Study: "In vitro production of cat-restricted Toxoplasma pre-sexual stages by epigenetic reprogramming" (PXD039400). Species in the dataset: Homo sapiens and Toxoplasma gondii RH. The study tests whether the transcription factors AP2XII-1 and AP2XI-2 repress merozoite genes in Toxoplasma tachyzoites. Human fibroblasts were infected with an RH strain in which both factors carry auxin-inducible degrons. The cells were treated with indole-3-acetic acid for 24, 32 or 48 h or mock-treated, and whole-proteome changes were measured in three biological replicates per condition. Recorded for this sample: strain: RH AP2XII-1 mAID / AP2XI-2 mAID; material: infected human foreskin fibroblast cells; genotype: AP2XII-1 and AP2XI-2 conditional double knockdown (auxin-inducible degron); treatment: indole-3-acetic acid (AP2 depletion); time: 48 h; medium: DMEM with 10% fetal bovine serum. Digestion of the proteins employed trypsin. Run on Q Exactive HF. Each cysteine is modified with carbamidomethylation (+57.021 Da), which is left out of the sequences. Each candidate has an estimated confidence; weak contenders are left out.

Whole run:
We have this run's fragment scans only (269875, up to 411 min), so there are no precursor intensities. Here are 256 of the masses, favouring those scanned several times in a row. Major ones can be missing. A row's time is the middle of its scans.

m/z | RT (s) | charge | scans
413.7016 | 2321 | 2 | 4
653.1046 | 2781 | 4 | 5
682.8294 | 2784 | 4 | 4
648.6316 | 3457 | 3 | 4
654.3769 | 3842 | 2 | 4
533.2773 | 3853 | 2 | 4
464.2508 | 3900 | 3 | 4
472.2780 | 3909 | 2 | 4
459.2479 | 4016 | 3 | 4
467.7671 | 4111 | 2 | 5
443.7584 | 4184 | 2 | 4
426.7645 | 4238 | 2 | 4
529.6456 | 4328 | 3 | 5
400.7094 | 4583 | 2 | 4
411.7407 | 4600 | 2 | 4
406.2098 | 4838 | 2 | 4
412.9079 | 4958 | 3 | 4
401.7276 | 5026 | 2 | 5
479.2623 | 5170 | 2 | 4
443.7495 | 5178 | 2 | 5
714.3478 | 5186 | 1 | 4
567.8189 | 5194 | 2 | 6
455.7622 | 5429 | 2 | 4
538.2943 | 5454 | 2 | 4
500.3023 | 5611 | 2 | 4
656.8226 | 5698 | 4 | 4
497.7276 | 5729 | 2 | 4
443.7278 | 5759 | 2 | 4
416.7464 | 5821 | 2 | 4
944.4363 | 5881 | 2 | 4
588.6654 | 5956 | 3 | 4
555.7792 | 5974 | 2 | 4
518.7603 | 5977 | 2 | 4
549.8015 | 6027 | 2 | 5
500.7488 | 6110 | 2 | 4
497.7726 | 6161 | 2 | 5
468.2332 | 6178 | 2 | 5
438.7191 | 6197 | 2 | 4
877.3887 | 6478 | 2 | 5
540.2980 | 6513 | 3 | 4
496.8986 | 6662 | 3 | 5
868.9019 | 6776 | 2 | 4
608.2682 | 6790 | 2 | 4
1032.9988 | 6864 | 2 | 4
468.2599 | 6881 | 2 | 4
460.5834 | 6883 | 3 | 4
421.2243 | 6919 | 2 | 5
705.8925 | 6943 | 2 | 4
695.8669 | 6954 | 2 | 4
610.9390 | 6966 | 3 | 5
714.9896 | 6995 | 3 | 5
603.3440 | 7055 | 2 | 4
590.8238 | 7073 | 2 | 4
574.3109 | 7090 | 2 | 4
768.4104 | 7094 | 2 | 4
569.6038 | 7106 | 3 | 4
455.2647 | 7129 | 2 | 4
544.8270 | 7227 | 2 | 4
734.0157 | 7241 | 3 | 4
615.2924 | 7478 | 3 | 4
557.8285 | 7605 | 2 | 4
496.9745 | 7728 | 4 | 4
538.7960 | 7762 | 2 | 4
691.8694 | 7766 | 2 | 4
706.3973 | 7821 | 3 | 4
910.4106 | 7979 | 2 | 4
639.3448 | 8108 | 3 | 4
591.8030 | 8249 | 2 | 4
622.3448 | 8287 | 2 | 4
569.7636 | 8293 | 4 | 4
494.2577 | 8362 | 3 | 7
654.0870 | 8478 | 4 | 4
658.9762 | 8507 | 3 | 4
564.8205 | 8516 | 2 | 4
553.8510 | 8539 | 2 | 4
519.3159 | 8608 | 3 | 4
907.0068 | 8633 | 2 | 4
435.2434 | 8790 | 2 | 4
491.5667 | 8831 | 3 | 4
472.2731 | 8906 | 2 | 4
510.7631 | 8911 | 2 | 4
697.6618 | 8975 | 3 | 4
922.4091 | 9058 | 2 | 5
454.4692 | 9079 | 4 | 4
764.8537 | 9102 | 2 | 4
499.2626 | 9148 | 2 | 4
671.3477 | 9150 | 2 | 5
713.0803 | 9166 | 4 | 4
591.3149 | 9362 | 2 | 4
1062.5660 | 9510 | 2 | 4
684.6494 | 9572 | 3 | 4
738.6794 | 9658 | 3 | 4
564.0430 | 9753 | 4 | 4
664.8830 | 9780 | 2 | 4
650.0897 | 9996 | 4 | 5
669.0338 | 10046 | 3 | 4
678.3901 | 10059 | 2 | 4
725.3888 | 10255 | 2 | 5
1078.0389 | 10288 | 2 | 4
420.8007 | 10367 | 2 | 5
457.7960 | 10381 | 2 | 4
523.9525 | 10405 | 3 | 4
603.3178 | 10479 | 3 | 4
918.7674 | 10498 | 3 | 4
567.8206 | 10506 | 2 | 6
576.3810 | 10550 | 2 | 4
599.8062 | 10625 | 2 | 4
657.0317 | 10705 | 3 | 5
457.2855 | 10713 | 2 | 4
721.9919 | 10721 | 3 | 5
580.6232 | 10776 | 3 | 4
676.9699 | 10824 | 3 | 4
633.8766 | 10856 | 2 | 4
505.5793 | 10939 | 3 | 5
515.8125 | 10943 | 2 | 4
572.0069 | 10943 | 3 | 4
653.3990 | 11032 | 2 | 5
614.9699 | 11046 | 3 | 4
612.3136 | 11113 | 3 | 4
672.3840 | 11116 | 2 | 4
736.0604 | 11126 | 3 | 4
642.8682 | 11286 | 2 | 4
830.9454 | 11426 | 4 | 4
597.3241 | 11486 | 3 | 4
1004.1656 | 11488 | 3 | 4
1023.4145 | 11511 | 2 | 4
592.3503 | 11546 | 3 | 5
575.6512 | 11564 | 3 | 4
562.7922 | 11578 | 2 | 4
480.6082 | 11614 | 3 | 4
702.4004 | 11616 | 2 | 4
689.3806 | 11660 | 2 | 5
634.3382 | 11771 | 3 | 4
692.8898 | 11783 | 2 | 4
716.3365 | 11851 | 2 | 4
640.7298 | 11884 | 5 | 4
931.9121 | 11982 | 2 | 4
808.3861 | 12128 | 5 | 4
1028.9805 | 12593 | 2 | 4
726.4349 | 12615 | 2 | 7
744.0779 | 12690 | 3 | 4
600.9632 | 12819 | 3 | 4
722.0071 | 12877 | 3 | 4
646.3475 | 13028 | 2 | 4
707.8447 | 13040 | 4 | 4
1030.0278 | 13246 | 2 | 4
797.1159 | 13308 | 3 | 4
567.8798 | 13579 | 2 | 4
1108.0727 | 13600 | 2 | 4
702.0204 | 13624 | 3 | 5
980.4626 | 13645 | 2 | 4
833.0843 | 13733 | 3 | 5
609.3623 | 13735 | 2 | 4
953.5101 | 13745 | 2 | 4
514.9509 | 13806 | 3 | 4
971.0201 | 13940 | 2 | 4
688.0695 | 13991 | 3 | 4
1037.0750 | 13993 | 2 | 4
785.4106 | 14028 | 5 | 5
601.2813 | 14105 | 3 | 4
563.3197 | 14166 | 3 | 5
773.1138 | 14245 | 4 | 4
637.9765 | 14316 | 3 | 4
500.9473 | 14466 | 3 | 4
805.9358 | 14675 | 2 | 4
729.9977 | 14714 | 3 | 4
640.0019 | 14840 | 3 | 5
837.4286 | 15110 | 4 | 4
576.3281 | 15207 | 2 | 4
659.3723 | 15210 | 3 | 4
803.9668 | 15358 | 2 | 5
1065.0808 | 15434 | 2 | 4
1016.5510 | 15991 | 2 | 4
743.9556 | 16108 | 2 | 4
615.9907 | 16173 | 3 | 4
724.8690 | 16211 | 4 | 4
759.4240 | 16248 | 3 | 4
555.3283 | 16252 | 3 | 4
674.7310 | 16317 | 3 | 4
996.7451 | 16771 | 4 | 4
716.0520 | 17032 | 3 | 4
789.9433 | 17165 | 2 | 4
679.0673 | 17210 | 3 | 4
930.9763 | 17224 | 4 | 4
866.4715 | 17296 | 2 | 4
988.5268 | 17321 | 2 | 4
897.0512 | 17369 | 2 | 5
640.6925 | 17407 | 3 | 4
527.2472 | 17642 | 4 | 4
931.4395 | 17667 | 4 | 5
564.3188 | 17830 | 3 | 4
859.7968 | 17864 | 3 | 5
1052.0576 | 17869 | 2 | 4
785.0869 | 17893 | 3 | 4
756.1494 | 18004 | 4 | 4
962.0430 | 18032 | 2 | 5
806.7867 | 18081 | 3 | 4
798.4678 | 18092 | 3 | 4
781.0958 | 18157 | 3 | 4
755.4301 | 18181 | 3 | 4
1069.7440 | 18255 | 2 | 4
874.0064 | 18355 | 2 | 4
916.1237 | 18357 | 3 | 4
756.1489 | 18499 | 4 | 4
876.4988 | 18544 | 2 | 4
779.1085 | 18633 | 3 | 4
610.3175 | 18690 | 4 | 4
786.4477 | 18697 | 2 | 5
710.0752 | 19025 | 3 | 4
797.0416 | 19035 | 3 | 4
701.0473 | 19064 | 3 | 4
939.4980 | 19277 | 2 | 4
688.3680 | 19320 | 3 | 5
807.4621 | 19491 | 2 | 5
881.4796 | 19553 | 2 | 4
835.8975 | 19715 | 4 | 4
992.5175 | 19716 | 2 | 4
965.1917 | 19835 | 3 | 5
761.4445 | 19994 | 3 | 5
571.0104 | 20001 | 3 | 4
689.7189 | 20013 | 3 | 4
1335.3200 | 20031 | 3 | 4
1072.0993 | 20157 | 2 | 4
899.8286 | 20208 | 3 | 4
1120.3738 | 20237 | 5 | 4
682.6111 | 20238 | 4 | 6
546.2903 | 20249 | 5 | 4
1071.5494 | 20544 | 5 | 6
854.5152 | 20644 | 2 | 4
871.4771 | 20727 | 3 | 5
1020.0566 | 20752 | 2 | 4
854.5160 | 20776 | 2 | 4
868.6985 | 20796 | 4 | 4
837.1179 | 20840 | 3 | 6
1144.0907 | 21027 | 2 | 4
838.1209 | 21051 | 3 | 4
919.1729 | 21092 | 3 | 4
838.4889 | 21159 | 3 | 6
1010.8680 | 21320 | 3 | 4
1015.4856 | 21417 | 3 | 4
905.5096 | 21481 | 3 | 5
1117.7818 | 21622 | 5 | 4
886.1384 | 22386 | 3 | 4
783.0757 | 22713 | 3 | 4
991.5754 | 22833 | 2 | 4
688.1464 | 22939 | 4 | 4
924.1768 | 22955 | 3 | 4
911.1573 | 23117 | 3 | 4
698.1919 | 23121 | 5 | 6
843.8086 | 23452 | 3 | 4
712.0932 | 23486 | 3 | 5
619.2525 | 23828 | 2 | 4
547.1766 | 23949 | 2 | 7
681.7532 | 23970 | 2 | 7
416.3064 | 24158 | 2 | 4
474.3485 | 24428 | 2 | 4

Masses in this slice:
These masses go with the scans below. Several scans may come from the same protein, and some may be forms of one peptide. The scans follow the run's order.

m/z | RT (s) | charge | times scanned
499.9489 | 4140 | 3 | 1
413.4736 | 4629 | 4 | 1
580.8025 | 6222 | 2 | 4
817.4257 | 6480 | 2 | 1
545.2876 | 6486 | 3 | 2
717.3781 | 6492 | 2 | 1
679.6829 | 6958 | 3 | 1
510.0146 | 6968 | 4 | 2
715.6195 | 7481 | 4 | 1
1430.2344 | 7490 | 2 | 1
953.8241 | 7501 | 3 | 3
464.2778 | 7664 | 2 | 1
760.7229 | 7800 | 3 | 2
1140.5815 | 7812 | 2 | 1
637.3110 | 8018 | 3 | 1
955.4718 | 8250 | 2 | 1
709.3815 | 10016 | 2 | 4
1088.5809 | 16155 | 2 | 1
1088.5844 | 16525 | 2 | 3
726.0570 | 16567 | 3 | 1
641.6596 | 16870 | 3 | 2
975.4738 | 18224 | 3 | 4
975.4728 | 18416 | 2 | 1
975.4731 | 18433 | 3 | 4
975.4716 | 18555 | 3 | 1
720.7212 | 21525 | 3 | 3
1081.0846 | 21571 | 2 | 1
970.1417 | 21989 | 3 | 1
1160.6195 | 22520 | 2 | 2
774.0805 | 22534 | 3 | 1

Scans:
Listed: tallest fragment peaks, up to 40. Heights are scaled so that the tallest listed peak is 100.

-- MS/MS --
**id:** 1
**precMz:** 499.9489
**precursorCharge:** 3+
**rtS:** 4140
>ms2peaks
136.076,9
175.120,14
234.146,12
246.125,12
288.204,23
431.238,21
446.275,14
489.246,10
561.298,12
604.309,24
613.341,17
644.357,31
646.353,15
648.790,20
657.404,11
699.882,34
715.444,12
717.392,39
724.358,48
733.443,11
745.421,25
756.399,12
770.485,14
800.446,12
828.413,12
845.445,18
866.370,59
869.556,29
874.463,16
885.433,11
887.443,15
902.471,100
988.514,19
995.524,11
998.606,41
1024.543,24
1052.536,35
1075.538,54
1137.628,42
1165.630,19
Identified fragments:
234.146  y2 +SK
770.485  y7
869.556  y8 +V
998.606  y9 +E
699.882  y13++
Peptide: VGDDIEVRPGIISK, 0.90

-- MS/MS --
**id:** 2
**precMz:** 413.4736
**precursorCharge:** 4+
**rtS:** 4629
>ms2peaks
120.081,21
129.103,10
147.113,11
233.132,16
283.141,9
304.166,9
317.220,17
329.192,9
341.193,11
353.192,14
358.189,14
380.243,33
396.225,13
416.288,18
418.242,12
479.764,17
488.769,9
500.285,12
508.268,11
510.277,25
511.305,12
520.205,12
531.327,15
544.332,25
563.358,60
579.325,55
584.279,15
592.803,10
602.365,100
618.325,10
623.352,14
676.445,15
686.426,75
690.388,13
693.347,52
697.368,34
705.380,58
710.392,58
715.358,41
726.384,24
Identified fragments:
147.113  y1 +K
341.193  y3 +HG
511.305  y5 +VA
705.380  y7 +GH
353.192  y7++
488.769  y10++ +GTI
726.384  y14++
508.268  y15+++ +A
129.103  y1-H2O
479.764  y10-H2O++
283.141  b3-H2O
396.225  b4-H2O
715.358  b14-H2O++
120.081  Imm-F
Peptide: QATINFGTIGHVAHGK, 0.90

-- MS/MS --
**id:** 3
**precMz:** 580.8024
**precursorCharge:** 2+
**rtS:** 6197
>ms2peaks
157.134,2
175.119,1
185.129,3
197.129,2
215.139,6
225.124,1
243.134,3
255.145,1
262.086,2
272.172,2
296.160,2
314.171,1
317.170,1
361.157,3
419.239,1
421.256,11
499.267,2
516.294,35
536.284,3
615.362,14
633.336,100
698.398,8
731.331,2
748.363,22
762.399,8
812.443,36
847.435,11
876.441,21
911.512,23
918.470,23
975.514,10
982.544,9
Identified fragments:
175.119  y1 +R
421.256  y3 +FV
536.284  y4 +D
633.336  y5 +P
317.170  y5++
748.363  y6 +D
847.435  y7 +V
918.470  y8 +A
243.134  b2 +EL
314.171  b3 +A
731.331  y6-NH3
225.124  b2-H2O
296.160  b3-H2O
215.139  a2
157.134  LA-CO internal
185.129  LA internal
Peptide: ELAVDPDFVR, 0.99

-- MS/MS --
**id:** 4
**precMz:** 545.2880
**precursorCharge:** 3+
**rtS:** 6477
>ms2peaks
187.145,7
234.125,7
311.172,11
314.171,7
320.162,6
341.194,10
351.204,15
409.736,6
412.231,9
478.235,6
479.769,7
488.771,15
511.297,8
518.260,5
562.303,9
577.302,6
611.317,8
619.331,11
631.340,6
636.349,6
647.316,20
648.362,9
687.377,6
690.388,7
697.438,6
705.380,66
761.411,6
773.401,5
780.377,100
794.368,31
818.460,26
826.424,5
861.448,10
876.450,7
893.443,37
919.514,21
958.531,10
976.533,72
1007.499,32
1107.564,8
Relative to scan 2, this peptide measures about 17.02 Da lighter. Recurring here: scan 2's y3, y5, y7 and y10++.
Identified fragments:
341.194  y3 +HGK
412.231  y4 +A
511.297  y5 +V
648.362  y6 +H
705.380  y7 +G
818.460  y8 +I
409.736  y8++
919.514  y9 +T
976.533  y10 +G
488.771  y10++
562.303  y11++ +F
619.331  y12++ +N
958.531  y10-H2O
479.769  y10-H2O++
Peptide: (-17.03)-QATINFGTIGHVAHGK, 0.99

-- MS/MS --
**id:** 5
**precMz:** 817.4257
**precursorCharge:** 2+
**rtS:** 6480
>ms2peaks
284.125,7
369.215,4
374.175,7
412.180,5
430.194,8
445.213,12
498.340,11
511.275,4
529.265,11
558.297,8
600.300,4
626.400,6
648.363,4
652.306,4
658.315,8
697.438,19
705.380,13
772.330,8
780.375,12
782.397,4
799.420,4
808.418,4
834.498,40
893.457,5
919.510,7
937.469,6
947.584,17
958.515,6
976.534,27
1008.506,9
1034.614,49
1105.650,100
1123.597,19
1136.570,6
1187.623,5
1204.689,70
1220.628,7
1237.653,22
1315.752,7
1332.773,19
Same neutral mass as scan 4, in a different charge state and at about the same time. The peaks in common include scan 4's y6, y7, y9 and y10.
Identified fragments:
648.363  y6
705.380  y7 +G
919.510  y9 +TI
976.534  y10 +G
1123.597  y11 +F
1237.653  y12 +N
284.125  b3 +(-17.03)-QAT
658.315  b6 +INF
958.515  y10-H2O
1220.628  y12-NH3
808.418  prec-H2O++
Peptide: (-17.03)-QATINFGTIGHVAHGK, 0.90

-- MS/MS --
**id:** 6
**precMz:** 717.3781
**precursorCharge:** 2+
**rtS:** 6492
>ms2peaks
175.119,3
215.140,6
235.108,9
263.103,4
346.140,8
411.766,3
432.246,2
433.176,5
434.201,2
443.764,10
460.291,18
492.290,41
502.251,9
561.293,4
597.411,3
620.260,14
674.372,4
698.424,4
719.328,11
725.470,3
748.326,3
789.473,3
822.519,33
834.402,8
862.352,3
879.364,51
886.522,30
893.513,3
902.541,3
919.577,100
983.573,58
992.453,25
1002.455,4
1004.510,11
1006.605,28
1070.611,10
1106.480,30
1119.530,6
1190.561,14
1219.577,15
Identified fragments:
175.119  y1 +R
789.473  y6
886.522  y7 +P
443.764  y7++
983.573  y8 +P
492.290  y8++
1070.611  y9 +S
263.103  b2 +DF
597.411  y5-CH4SO
725.470  y6-CH4SO
822.519  y7-CH4SO
411.766  y7-CH4SO++
919.577  y8-CH4SO
460.291  y8-CH4SO++
1006.605  y9-CH4SO
346.140  b3-H2O
433.176  b4-H2O
235.108  a2
Peptide: DFTSPPQM(+15.99)IIIR, 0.99
Probably co-isolated: EIADGLCLEVEGK (2+, m/z 716.86): y4 432.246, y5 561.293, y6 674.372, y7 834.402, y9 1004.510

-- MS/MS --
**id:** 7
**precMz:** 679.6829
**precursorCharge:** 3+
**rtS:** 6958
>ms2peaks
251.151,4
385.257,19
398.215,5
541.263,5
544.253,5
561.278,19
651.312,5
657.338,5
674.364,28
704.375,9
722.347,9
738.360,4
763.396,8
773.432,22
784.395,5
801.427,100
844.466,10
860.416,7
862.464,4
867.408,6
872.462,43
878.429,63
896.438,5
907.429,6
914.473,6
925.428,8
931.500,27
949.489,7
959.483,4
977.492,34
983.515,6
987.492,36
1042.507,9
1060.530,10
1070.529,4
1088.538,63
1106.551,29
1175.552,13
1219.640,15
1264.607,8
Identified fragments:
398.215  y3 +NHK
561.278  y4 +Y
674.364  y5 +I
773.432  y6 +V
844.466  y7 +A
931.500  y8 +S
1060.530  y9 +E
763.396  b7
878.429  b8 +D
977.492  b9 +V
1106.551  b10 +E
1264.607  b12 +SA
544.253  y4-NH3
657.338  y5-NH3
914.473  y8-NH3
860.416  b8-H2O
959.483  b9-H2O
1088.538  b10-H2O
1175.552  b11-H2O
Peptide: KFGLTSEDVESAVIYNHK, 0.99

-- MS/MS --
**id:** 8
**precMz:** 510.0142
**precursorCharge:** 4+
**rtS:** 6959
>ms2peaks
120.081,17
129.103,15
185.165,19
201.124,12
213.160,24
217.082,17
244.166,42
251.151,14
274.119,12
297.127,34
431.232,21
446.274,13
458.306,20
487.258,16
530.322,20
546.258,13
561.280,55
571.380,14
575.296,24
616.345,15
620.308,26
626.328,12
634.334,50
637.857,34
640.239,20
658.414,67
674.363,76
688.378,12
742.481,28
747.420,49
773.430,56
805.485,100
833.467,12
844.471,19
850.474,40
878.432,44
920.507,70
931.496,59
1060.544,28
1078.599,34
Same neutral mass as scan 7, at another charge and at about the same time. The peaks in common include scan 7's b8, y4, y5, y6, y7, y8 and y9.
Identified fragments:
561.280  y4
674.363  y5 +I
773.430  y6 +V
844.471  y7 +A
931.496  y8 +S
1060.544  y9 +E
446.274  b4
878.432  b8
129.103  y1-H2O
616.345  b6-H2O
120.081  Imm-F
Peptide: KFGLTSEDVESAVIYNHK, 0.90

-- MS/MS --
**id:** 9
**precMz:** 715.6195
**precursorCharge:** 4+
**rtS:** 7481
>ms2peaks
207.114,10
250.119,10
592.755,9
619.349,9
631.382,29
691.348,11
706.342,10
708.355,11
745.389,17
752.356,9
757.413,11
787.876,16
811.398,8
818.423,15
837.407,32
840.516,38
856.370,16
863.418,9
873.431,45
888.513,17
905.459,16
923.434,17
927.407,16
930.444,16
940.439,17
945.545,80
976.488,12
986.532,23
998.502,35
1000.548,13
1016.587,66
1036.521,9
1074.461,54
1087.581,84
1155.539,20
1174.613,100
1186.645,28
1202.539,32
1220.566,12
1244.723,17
Identified fragments:
631.382  y6
888.513  y9 +GSI
945.545  y10 +G
1016.587  y11 +A
691.348  b6
207.114  a2
Peptide: SFDVNKPGEEATNLQGGVAGGSISQGVLK, 0.60 / something else, 0.40

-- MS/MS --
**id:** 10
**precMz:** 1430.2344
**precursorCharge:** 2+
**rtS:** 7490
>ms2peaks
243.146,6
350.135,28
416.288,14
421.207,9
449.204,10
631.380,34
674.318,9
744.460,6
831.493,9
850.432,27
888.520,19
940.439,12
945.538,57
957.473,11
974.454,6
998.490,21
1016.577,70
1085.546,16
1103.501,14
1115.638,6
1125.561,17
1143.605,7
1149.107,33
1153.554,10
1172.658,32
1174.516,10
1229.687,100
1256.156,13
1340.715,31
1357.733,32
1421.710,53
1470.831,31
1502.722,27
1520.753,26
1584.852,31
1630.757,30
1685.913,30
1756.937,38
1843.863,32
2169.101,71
Identified fragments:
416.288  y4
631.380  y6 +SQ
744.460  y7 +I
831.493  y8 +S
888.520  y9 +G
945.538  y10 +G
1016.577  y11 +A
1115.638  y12 +V
1172.658  y13 +G
1229.687  y14 +G
1357.733  y15 +Q
1470.831  y16 +L
1584.852  y17 +N
1685.913  y18 +T
1756.937  y19 +A
2169.101  y23
1149.107  y24++ +K
350.135  b3 +SFD
449.204  b4 +V
974.454  b9
1103.501  b10 +E
1174.516  b11 +A
1502.722  b14 +TNL
1630.757  b15 +Q
1843.863  b18 +GGV
1340.715  y15-NH3
674.318  b6-NH3
421.207  a4
1421.710  prec-NH3++
243.146  NK internal
Peptide: SFDVNKPGEEATNLQGGVAGGSISQGVLK, 0.99

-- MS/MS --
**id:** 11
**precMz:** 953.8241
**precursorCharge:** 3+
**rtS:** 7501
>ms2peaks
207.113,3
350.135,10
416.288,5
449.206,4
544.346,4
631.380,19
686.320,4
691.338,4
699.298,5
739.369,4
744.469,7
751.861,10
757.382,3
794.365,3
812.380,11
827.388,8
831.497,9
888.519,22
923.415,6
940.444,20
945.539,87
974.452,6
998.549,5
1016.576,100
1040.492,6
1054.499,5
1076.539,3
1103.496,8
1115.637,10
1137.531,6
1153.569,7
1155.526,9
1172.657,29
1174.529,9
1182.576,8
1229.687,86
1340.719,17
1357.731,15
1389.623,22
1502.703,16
Same neutral mass as scan 10, at another charge and at about the same time. The peaks in common include scan 10's y8, y9, y10, y11, y12, y13, y14 and y15.
Identified fragments:
416.288  y4
544.346  y5 +Q
631.380  y6 +S
744.469  y7 +I
831.497  y8 +S
888.519  y9 +G
945.539  y10 +G
1016.576  y11 +A
1115.637  y12 +V
1172.657  y13 +G
1229.687  y14 +G
1357.731  y15 +Q
350.135  b3 +SFD
449.206  b4 +V
691.338  b6 +NK
974.452  b9 +PGE
1103.496  b10 +E
1174.529  b11 +A
1389.623  b13 +TN
1502.703  b14 +L
751.861  b14++
998.549  y11-H2O
1340.719  y15-NH3
1076.539  y23-NH3++
827.388  b8-H2O
686.320  b13-H2O++
207.113  a2
Peptide: SFDVNKPGEEATNLQGGVAGGSISQGVLK, 0.99

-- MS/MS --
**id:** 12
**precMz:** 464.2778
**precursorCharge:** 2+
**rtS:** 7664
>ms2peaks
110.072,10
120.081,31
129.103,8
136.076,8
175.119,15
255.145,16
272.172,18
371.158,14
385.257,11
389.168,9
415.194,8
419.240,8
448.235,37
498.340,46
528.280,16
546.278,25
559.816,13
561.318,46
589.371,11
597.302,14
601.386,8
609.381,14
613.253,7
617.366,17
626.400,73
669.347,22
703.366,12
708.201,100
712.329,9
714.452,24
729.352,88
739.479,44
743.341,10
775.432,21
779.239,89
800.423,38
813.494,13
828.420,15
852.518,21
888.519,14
Identified fragments:
175.119  y1 +R
272.172  y2 +P
385.257  y3 +L
498.340  y4 +L
626.400  y5 +Q
739.479  y6 +I
255.145  y2-NH3
Peptide: GMIQLLPR, 0.99
Probably co-isolated: REELSNVLAAMR (3+, m/z 463.58): b3 415.194, y4 448.235, b4 528.280, y5 561.318, b6 729.352, b7 828.420

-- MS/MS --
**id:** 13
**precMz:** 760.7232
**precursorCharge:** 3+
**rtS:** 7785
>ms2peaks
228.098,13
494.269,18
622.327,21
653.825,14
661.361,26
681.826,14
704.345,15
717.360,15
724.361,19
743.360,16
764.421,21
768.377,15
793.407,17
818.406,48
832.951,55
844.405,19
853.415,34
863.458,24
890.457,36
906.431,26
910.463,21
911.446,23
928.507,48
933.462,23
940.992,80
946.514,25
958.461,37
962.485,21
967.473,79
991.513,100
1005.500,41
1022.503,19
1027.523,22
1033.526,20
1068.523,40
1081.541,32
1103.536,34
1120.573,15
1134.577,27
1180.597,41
Identified fragments:
1033.526  y9
764.421  y13++
832.951  y14++ +H
890.457  y15++ +D
940.992  y16++ +T
991.513  y17++ +T
228.098  b2 +(+42.01)-AN
1022.503  b9
681.826  b12++ +PQD
853.415  b15++ +LET
967.473  b17++ +LD
844.405  b15-H2O++
958.461  b17-H2O++
Peptide: (+42.01)-ANATTDHLRPQDLETLDISK, 0.99

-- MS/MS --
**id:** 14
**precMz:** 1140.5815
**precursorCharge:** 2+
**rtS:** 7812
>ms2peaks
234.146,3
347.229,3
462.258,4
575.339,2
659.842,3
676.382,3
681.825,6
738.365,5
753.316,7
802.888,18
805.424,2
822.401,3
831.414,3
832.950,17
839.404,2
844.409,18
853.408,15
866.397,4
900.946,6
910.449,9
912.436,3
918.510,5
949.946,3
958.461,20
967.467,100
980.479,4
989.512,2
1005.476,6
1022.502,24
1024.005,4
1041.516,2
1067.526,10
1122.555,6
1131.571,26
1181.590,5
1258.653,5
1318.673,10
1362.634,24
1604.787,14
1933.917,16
Same neutral mass as scan 13, at another charge and at about the same time. Shared peaks include scan 13's b9, b12++, b15++, b17++ and y14++.
Identified fragments:
234.146  y2 +SK
347.229  y3 +I
462.258  y4 +D
575.339  y5 +L
676.382  y6 +T
805.424  y7 +E
918.510  y8 +L
1258.653  y11 +PQD
832.950  y14++ +HLR
753.316  b7
866.397  b8 +L
1022.502  b9 +R
1362.634  b12 +PQD
681.825  b12++
738.365  b13++ +L
1604.787  b14 +E
802.888  b14++
853.408  b15++ +T
1933.917  b17 +LD
967.467  b17++
1024.005  b18++ +I
1067.526  b19++ +S
1005.476  b9-NH3
844.409  b15-H2O++
900.946  b16-H2O++
958.461  b17-H2O++
1131.571  prec-H2O++
Peptide: (+42.01)-ANATTDHLRPQDLETLDISK, 0.99

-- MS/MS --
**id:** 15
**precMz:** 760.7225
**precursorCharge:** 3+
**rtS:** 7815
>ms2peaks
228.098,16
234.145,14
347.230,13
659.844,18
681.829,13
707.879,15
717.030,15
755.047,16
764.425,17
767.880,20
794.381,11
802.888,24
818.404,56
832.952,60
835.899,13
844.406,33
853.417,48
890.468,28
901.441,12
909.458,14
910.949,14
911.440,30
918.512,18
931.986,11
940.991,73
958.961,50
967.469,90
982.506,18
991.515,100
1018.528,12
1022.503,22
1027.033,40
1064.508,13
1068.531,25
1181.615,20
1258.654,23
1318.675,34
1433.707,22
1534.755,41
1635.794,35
The same precursor as scan 13. Shared peaks include scan 13's b12++, b15++, b17++, y13++, y14++, y15++, y16++ and y17++.
Identified fragments:
234.145  y2 +SK
347.230  y3 +I
918.512  y8
1258.654  y11 +PQD
707.879  y12++ +R
764.425  y13++ +L
832.952  y14++ +H
890.468  y15++ +D
940.991  y16++ +T
991.515  y17++ +T
1027.033  y18++ +A
228.098  b2 +(+42.01)-AN
1022.503  b9
681.829  b12++ +PQD
802.888  b14++ +LE
853.417  b15++ +T
967.469  b17++ +LD
931.986  y16-H2O++
982.506  y17-H2O++
1018.528  y18-NH3++
794.381  b14-NH3++
844.406  b15-H2O++
901.441  b16-NH3++
958.961  b17-NH3++
755.047  prec-NH3+++
Peptide: (+42.01)-ANATTDHLRPQDLETLDISK, 0.99

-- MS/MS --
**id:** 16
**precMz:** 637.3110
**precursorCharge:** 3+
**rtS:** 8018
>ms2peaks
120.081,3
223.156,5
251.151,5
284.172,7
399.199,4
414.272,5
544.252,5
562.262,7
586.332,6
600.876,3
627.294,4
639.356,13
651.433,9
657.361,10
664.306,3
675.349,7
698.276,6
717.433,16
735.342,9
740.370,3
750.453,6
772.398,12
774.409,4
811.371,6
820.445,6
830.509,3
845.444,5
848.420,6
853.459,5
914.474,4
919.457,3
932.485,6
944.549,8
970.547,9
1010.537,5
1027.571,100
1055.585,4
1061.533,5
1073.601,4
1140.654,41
Identified fragments:
284.172  y2 +HK
399.199  y3 +N(+0.98)
562.262  y4 +Y
675.349  y5 +I
774.409  y6 +V
845.444  y7 +A
932.485  y8 +S
1061.533  y9 +E
544.252  y4-H2O
914.474  y8-H2O
120.081  Imm-F
Peptide: FGLTSEDVESAVIYN(+0.98)HK, 0.90

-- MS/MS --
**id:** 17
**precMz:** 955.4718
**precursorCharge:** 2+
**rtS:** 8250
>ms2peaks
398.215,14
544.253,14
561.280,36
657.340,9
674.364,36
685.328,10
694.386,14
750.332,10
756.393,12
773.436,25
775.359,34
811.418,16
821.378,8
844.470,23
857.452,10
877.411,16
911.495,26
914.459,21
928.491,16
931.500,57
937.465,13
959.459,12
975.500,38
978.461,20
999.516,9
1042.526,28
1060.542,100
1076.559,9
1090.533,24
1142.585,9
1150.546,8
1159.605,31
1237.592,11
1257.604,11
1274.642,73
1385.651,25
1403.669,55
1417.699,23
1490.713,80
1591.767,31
Identified fragments:
398.215  y3 +NHK
561.280  y4 +Y
674.364  y5 +I
773.436  y6 +V
844.470  y7 +A
931.500  y8 +S
1060.542  y9 +E
1159.605  y10 +V
1274.642  y11 +D
1403.669  y12 +E
1490.713  y13 +S
1591.767  y14 +T
750.332  b7
544.253  y4-NH3
657.340  y5-NH3
1042.526  y9-H2O
1142.585  y10-NH3
1257.604  y11-NH3
Peptide: FGLTSEDVESAVIYNHK picked at isotope +1, 0.99

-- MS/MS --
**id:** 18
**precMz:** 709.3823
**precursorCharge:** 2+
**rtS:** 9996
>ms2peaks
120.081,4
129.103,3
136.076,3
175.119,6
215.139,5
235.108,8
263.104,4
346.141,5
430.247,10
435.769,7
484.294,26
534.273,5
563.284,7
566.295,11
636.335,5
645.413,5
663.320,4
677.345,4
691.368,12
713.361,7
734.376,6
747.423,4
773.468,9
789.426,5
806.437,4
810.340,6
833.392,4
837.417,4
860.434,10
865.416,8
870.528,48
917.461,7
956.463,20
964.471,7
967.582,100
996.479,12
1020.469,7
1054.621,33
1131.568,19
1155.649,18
Against scan 6, the neutral mass is about 15.99 Da lighter. Shared peaks include that scan's b2 and y1. Shifted by that mass, divided by the ion's charge: that scan's y6 to 773.468, y7 to 870.528, y7++ to 435.769, y8 to 967.582, y8++ to 484.294.
Identified fragments:
175.119  y1 +R
645.413  y5
773.468  y6 +Q
870.528  y7 +P
435.769  y7++
967.582  y8 +P
484.294  y8++
1054.621  y9 +S
1155.649  y10 +T
263.104  b2 +DF
346.141  b3-H2O
235.108  a2
120.081  Imm-F
Peptide: DFTSPPQMIIIR, 0.99

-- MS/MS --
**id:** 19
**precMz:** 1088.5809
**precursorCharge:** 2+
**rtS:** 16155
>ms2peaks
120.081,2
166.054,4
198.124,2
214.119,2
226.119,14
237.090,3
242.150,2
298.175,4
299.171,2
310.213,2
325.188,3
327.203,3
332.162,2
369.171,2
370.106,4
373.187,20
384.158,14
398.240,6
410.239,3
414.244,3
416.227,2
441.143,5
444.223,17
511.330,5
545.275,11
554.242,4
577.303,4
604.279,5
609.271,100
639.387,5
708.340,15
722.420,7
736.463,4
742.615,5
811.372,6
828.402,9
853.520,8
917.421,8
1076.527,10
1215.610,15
Identified fragments:
166.054  y1 +M(+15.99)
237.090  y2 +A
384.158  y3 +F
609.271  y5 +PQ
708.340  y6 +V
214.119  b2 +VN
327.203  b3 +I
398.240  b4 +A
511.330  b5 +I
639.387  b6 +Q
853.520  b8 +TI
545.275  y5-CH4SO
722.420  b7-H2O
198.124  PQ-CO internal
226.119  PQ internal
242.150  IQ internal
299.171  NIA internal
310.213  IVP internal
325.188  VPQ internal
373.187  PQF internal
444.223  PQFA internal
120.081  Imm-F
Peptide: VNIAIQTIM(+15.99)NQLIVPQFAM(+15.99), 0.99

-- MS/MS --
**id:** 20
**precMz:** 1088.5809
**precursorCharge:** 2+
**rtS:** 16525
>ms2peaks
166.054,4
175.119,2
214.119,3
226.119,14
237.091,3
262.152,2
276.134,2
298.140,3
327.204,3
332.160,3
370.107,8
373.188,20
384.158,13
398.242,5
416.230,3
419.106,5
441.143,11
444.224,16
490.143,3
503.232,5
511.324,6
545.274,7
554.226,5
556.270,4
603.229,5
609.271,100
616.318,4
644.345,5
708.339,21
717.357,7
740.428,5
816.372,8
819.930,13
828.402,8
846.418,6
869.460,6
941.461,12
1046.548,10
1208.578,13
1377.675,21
Same precursor as scan 19, but 6 min later. The peaks in common include scan 19's b3, b4, b5, y1, y2, y3, y5 and y6.
Identified fragments:
166.054  y1 +M(+15.99)
237.091  y2 +A
384.158  y3 +F
609.271  y5 +PQ
708.339  y6 +V
214.119  b2 +VN
327.204  b3 +I
398.242  b4 +A
511.324  b5 +I
740.428  b7 +QT
545.274  y5-CH4SO
644.345  y6-CH4SO
226.119  PQ internal
276.134  QF internal
373.188  PQF internal
444.224  PQFA internal
503.232  IM(+15.99)NQ internal
Peptide: VNIAIQTIM(+15.99)NQLIVPQFAM(+15.99), 0.99

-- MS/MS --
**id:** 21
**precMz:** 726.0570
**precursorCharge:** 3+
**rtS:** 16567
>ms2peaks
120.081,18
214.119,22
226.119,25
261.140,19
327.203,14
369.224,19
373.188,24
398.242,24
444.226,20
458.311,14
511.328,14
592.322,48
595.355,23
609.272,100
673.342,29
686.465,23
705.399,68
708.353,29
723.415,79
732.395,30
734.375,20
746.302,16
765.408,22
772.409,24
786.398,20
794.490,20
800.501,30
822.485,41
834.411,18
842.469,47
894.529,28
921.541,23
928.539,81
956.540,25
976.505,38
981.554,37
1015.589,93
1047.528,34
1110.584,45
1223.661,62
The same neutral mass as scan 19, in a different charge state, but 7 min later. The peaks in common include that scan's b2, b3, b4, b5 and y5.
Identified fragments:
609.272  y5
214.119  b2 +VN
327.203  b3 +I
398.242  b4 +A
511.328  b5 +I
120.081  Imm-F
Peptide: VNIAIQTIM(+15.99)NQLIVPQFAM(+15.99), 0.90

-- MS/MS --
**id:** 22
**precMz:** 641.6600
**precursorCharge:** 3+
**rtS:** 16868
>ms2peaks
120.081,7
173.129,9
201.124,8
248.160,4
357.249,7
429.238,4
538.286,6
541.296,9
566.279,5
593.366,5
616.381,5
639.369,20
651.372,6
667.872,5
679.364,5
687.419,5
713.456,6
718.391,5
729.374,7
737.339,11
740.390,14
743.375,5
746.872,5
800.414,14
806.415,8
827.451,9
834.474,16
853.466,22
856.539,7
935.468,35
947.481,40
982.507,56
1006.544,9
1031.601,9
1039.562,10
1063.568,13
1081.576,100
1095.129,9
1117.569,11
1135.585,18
Identified fragments:
357.249  y3 +PLK
729.374  y6 +EEN
800.414  y7 +A
947.481  y8 +F
593.366  b6-H2O
740.390  b7-H2O
120.081  Imm-F
Peptide: PIVSTIM(+15.99)SMFAEENPLK, 0.50 / PIVSTIMSM(+15.99)FAEENPLK, 0.35 / something else, 0.15
These differ only in where the modification sits.

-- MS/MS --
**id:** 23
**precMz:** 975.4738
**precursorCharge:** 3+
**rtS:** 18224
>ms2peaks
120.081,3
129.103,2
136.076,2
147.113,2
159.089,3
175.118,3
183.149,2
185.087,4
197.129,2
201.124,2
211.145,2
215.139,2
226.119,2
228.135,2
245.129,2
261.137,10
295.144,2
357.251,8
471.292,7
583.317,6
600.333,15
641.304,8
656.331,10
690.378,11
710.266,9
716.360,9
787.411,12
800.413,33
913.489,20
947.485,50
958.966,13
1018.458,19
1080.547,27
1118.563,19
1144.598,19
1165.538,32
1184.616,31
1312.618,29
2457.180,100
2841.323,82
Identified fragments:
147.113  y1 +K
357.251  y3 +PL
471.292  y4 +N
600.333  y5 +E
800.413  y7 +AE
947.485  y8 +F
1165.538  y10 +SM
656.331  b12++
129.103  y1-H2O
583.317  y5-NH3
120.081  Imm-F
Peptide: DSAGNIQCRPIVSTIM(+15.99)SMFAEENPLK, 0.90

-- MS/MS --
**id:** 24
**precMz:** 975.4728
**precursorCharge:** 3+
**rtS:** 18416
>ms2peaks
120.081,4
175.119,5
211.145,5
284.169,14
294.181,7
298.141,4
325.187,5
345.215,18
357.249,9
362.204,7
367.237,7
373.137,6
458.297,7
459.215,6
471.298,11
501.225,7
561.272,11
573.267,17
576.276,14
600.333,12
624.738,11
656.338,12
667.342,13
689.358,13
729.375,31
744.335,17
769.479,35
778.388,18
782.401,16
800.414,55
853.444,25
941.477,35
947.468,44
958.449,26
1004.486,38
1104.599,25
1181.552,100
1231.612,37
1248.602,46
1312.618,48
The same precursor as scan 23, but 3 min later. A modification may sit on another residue here, which would move the fragments between the two sites. Shared peaks include scan 23's b12++, y3, y4, y5, y7 and y8.
Identified fragments:
357.249  y3 +PLK
471.298  y4 +N
600.333  y5 +E
729.375  y6 +E
800.414  y7 +A
947.468  y8 +F
1181.552  y10 +SM(+15.99)
656.338  b12++
782.401  y7-H2O
1231.612  y21-H2O++
211.145  PI internal
325.187  NPL internal
373.137  EEN internal
120.081  Imm-F
Peptide: DSAGNIQCRPIVSTIMSM(+15.99)FAEENPLK, 0.80 / DSAGNIQCRPIVSTIM(+15.99)SMFAEENPLK, 0.10
These differ only in where the modification sits.

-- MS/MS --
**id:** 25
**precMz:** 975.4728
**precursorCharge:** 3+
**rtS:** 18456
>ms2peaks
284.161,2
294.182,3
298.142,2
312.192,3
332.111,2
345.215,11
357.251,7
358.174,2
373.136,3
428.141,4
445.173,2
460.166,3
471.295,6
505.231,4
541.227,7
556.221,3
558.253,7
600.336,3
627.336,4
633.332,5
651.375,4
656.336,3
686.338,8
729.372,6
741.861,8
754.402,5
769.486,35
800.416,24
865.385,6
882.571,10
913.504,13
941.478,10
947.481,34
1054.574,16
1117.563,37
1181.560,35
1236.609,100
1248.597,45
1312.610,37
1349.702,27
The same precursor as scan 23, but 4 min later. A modification may sit on another residue here, which would move the fragments between the two sites. Recurring here: scan 23's b12++, y3, y4, y5, y7 and y8.
Identified fragments:
357.251  y3 +PLK
471.295  y4 +N
600.336  y5 +E
729.372  y6 +E
800.416  y7 +A
947.481  y8 +F
1181.560  y10 +SM(+15.99)
1312.610  y11 +M
445.173  b5
558.253  b6 +I
656.336  b12++
1117.563  y10-CH4SO
1248.597  y11-CH4SO
428.141  b5-NH3
541.227  b6-NH3
741.861  b14-NH3++
373.136  EEN internal
Peptide: DSAGNIQCRPIVSTIMSM(+15.99)FAEENPLK, 0.90
Probably co-isolated: LSDEQLSTLIGIQHTYQIIPLTLPTK (3+, m/z 974.88): y3 345.215, b6 686.338, y7 769.486, y8 882.571

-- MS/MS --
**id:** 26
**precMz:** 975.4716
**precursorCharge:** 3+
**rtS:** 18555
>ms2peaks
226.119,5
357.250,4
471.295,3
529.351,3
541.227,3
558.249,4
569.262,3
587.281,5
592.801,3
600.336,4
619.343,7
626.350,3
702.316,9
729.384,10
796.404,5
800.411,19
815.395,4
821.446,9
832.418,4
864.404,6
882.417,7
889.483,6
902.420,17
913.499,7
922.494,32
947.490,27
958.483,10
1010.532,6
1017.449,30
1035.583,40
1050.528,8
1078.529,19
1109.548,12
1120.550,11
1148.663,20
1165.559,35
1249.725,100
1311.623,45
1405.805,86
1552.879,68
Same precursor as scan 25, but 2 min later. A modification may sit on another residue here, which would move the fragments between the two sites. Recurring here: scan 25's b6, y3, y4, y5, y6, y7 and y8.
Identified fragments:
357.250  y3 +PLK
471.295  y4 +N
600.336  y5 +E
729.384  y6 +E
800.411  y7 +A
947.490  y8 +F
1078.529  y9 +M
1165.559  y10 +S
558.249  b6
1311.623  b12
541.227  b6-NH3
Peptide: DSAGNIQCRPIVSTIM(+15.99)SMFAEENPLK, 0.90
Probably co-isolated: YPNKYESIIATLCENLDSLDEPDAR (3+, m/z 976.13): y5 587.281, y7 815.395, y8 902.420, y9 1017.449

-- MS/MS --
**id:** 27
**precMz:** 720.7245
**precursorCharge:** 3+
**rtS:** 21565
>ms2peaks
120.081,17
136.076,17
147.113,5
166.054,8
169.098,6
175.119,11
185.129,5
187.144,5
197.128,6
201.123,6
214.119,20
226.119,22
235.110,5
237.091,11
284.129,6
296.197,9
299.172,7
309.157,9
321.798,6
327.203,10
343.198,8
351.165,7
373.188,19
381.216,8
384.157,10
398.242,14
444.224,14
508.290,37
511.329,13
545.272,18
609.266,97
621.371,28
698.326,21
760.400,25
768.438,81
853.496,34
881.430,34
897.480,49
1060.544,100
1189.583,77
Against scan 19, this peptide measures about 16.00 Da lighter. Recurring here: scan 19's b2, b3, b4, b5, y1, y2, y3 and y5.
Identified fragments:
166.054  y1 +M(+15.99)
237.091  y2 +A
384.157  y3 +F
609.266  y5 +PQ
214.119  b2 +VN
327.203  b3 +I
398.242  b4 +A
511.329  b5 +I
545.272  y5-CH4SO
381.216  b4-NH3
621.371  b6-H2O
299.172  NIA internal
343.198  IQT internal
373.188  PQF internal
444.224  PQFA internal
120.081  Imm-F
Peptide: VNIAIQTIMNQLIVPQFAM(+15.99), 0.90
Probably co-isolated: ESTITLQQAEYEFLSFVR (3+, m/z 721.03): y1 175.119, y4 508.290, y6 768.438, y7 897.480, y8 1060.544

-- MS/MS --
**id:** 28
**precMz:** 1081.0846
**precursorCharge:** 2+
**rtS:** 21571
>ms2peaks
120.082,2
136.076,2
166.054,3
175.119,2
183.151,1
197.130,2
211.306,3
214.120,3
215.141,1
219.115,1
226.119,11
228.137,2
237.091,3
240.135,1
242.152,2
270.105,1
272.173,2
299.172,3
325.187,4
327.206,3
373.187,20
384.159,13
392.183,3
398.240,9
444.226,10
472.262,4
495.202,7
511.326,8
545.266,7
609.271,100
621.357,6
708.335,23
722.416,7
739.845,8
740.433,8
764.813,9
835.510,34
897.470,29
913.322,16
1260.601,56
Identified fragments:
166.054  y1 +M(+15.99)
237.091  y2 +A
384.159  y3 +F
609.271  y5 +PQ
708.335  y6 +V
214.120  b2 +VN
327.206  b3 +I
398.240  b4 +A
511.326  b5 +I
740.433  b7 +QT
722.416  b7-H2O
835.510  b8-H2O
197.130  VP internal
215.141  TI internal
219.115  FA internal
226.119  PQ internal
228.137  NI internal
242.152  IQ internal
299.172  NIA internal
325.187  VPQ internal
373.187  PQF internal
444.226  PQFA internal
120.082  Imm-F
Peptide: VNIAIQTIMNQLIVPQFAM(+15.99) picked at isotope +1, 0.95

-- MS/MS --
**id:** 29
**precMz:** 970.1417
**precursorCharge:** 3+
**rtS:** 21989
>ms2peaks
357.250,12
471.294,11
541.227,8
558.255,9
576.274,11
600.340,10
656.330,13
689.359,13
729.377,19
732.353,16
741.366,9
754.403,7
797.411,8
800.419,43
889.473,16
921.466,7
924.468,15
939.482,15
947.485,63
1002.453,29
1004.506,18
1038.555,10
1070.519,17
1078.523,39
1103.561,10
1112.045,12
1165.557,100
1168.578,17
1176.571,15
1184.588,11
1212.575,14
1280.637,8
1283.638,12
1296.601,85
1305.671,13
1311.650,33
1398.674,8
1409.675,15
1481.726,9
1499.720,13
Against scan 26, the neutral mass is about 15.99 Da lighter. The peaks in common include that scan's y3, y4, y5, y6, y7, y8, y9 and y10.
Identified fragments:
357.250  y3 +PLK
471.294  y4 +N
600.340  y5 +E
729.377  y6 +E
800.419  y7 +A
947.485  y8 +F
1078.523  y9 +M
1165.557  y10 +S
1296.601  y11 +M
1409.675  y12 +I
1112.045  y19++
558.255  b6
1002.453  b9 +QCR
1212.575  b11 +PI
1311.650  b12 +V
656.330  b12++
1398.674  b13 +S
1499.720  b14 +T
1103.561  y19-NH3++
1280.637  y22-H2O++
541.227  b6-NH3
1481.726  b14-H2O
741.366  b14-H2O++
1184.588  a11
Peptide: DSAGNIQCRPIVSTIMSMFAEENPLK, 0.99

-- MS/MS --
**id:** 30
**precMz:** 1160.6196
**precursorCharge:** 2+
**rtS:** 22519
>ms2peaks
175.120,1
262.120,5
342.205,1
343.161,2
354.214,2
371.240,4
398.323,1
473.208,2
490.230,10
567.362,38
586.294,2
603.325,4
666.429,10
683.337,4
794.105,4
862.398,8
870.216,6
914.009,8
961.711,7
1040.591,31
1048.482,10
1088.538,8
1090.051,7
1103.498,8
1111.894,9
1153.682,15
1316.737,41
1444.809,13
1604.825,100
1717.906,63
Identified fragments:
175.120  y1 +R
371.240  y3 +PV
567.362  y5 +PV
666.429  y6 +V
1040.591  y9 +CTL
1153.682  y10 +I
1316.737  y11 +Y
1444.809  y12 +Q
1604.825  y13 +C
1717.906  y14 +L
262.120  b2 +FN
490.230  b4 +ID
603.325  b5 +I
354.214  y3-NH3
473.208  b4-NH3
586.294  b5-NH3
342.205  IDI internal
343.161  NID internal
Peptide: FNIDILCQYICTLVPVPVR, 0.99

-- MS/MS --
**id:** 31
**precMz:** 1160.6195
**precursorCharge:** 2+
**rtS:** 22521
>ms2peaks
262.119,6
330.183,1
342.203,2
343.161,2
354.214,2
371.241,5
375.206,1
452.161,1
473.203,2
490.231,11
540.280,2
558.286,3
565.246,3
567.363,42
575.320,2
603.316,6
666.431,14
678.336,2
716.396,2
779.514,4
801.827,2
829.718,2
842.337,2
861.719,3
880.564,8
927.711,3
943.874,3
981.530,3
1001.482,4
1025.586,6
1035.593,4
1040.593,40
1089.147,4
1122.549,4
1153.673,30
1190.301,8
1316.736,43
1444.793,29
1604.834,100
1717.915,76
The same precursor as scan 30 and at about the same time. Shared peaks include that scan's y5, y6, y9, y10, y11, y12, y13 and y14.
Identified fragments:
371.241  y3 +PVR
567.363  y5 +PV
666.431  y6 +V
779.514  y7 +L
880.564  y8 +T
1040.593  y9 +C
1153.673  y10 +I
1316.736  y11 +Y
1444.793  y12 +Q
1604.834  y13 +C
1717.915  y14 +L
262.119  b2 +FN
375.206  b3 +I
490.231  b4 +D
603.316  b5 +I
716.396  b6 +L
354.214  y3-NH3
473.203  b4-NH3
575.320  a5
342.203  IDI internal
343.161  NID internal
452.161  CQY internal
565.246  LCQY internal
Peptide: FNIDILCQYICTLVPVPVR, 0.99

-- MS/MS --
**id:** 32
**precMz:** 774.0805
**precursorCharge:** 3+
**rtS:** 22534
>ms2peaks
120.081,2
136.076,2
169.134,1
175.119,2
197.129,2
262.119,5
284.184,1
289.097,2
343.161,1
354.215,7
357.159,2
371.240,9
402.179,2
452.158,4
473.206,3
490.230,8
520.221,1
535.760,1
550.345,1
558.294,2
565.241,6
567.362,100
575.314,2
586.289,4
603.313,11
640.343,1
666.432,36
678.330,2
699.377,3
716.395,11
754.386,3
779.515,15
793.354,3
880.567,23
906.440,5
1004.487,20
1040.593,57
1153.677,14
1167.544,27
The same neutral mass as scan 31, in a different charge state and at about the same time. Shared peaks include scan 31's b6, y3, y5, y6, y7, y8, y9 and y10.
Identified fragments:
175.119  y1 +R
371.240  y3 +PV
567.362  y5 +PV
284.184  y5++
666.432  y6 +V
779.515  y7 +L
880.567  y8 +T
1040.593  y9 +C
1153.677  y10 +I
262.119  b2 +FN
490.230  b4 +ID
603.313  b5 +I
716.395  b6 +L
1004.487  b8 +CQ
1167.544  b9 +Y
354.215  y3-NH3
473.206  b4-NH3
586.289  b5-NH3
699.377  b6-NH3
169.134  VP-CO internal
197.129  VP internal
289.097  CQ internal
343.161  NID internal
402.179  LCQ internal
452.158  CQY internal
565.241  LCQY internal
120.081  Imm-F
136.076  Imm-Y
Peptide: FNIDILCQYICTLVPVPVR, 0.99

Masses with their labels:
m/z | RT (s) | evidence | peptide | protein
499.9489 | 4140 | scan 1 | VGDDIEVRPGIISK | protein-synthesizing GTPase (B9PW44)
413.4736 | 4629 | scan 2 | QATINFGTIGHVAHGK | protein-synthesizing GTPase (B9PW44)
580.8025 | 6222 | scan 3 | ELAVDPDFVR | Uncharacterized protein (B9PZT0)
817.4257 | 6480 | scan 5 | (-17.03)-QATINFGTIGHVAHGK | protein-synthesizing GTPase (B9PW44)
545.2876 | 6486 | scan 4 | (-17.03)-QATINFGTIGHVAHGK | protein-synthesizing GTPase (B9PW44)
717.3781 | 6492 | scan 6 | DFTSPPQM(+15.99)IIIR | protein-synthesizing GTPase (B9PW44)
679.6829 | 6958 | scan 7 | KFGLTSEDVESAVIYNHK | Uncharacterized protein (B9PZT0)
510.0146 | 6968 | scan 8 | KFGLTSEDVESAVIYNHK | Uncharacterized protein (B9PZT0)
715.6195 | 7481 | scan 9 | SFDVNKPGEEATNLQGGVAGGSISQGVLK (uncertain) | protein-synthesizing GTPase (B9PW44), if the peptide is right
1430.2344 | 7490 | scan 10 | SFDVNKPGEEATNLQGGVAGGSISQGVLK | protein-synthesizing GTPase (B9PW44)
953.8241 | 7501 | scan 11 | SFDVNKPGEEATNLQGGVAGGSISQGVLK | protein-synthesizing GTPase (B9PW44)
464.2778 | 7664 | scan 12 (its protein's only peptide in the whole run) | GMIQLLPR | DNA-directed RNA polymerase I RPA43 (B6KGS8) (rests on one peptide)
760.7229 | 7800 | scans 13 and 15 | (+42.01)-ANATTDHLRPQDLETLDISK | protein-synthesizing GTPase (B9PW44)
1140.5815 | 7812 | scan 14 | (+42.01)-ANATTDHLRPQDLETLDISK | protein-synthesizing GTPase (B9PW44)
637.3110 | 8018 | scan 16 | FGLTSEDVESAVIYN(+0.98)HK | Uncharacterized protein (B9PZT0)
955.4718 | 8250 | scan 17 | FGLTSEDVESAVIYNHK picked at isotope +1 | Uncharacterized protein (B9PZT0)
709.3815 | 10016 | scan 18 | DFTSPPQMIIIR | protein-synthesizing GTPase (B9PW44)
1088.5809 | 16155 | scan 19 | VNIAIQTIM(+15.99)NQLIVPQFAM(+15.99) | Uncharacterized protein (B9PZT0)
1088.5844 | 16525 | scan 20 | VNIAIQTIM(+15.99)NQLIVPQFAM(+15.99) | Uncharacterized protein (B9PZT0)
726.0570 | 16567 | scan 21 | VNIAIQTIM(+15.99)NQLIVPQFAM(+15.99) | Uncharacterized protein (B9PZT0)
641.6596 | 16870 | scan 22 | PIVSTIM(+15.99)SMFAEENPLK (site uncertain) | protein-synthesizing GTPase (B9PW44)
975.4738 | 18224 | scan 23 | DSAGNIQCRPIVSTIM(+15.99)SMFAEENPLK | protein-synthesizing GTPase (B9PW44)
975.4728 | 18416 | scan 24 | DSAGNIQCRPIVSTIMSM(+15.99)FAEENPLK (site uncertain) | protein-synthesizing GTPase (B9PW44)
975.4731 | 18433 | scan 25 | DSAGNIQCRPIVSTIMSM(+15.99)FAEENPLK | protein-synthesizing GTPase (B9PW44)
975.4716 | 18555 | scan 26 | DSAGNIQCRPIVSTIM(+15.99)SMFAEENPLK | protein-synthesizing GTPase (B9PW44)
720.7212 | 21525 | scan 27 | VNIAIQTIMNQLIVPQFAM(+15.99) | Uncharacterized protein (B9PZT0)
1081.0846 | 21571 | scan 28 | VNIAIQTIMNQLIVPQFAM(+15.99) picked at isotope +1 | Uncharacterized protein (B9PZT0)
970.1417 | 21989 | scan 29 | DSAGNIQCRPIVSTIMSMFAEENPLK | protein-synthesizing GTPase (B9PW44)
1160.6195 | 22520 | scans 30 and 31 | FNIDILCQYICTLVPVPVR | protein-synthesizing GTPase (B9PW44)
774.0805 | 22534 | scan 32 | FNIDILCQYICTLVPVPVR | protein-synthesizing GTPase (B9PW44)

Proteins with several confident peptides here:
- Scans 1, 2, 4, 5, 6, 10, 11, 13, 14, 15, 18, 22, 23, 24, 25, 26, 29, 30, 31 and 32: 8 peptides of protein-synthesizing GTPase (BN1205_061320, B9PW44, Toxoplasma gondii). These scans cover residues 2-21, 33-48 and 224-323 of its 465 residues. Scan 9 may belong here too.
- Scans 3, 7, 8, 16, 17, 19, 20, 21, 27 and 28: 4 peptides of Uncharacterized protein (BN1205_030370, B9PZT0, Toxoplasma gondii). These scans cover residues 198-244 of its 244 residues.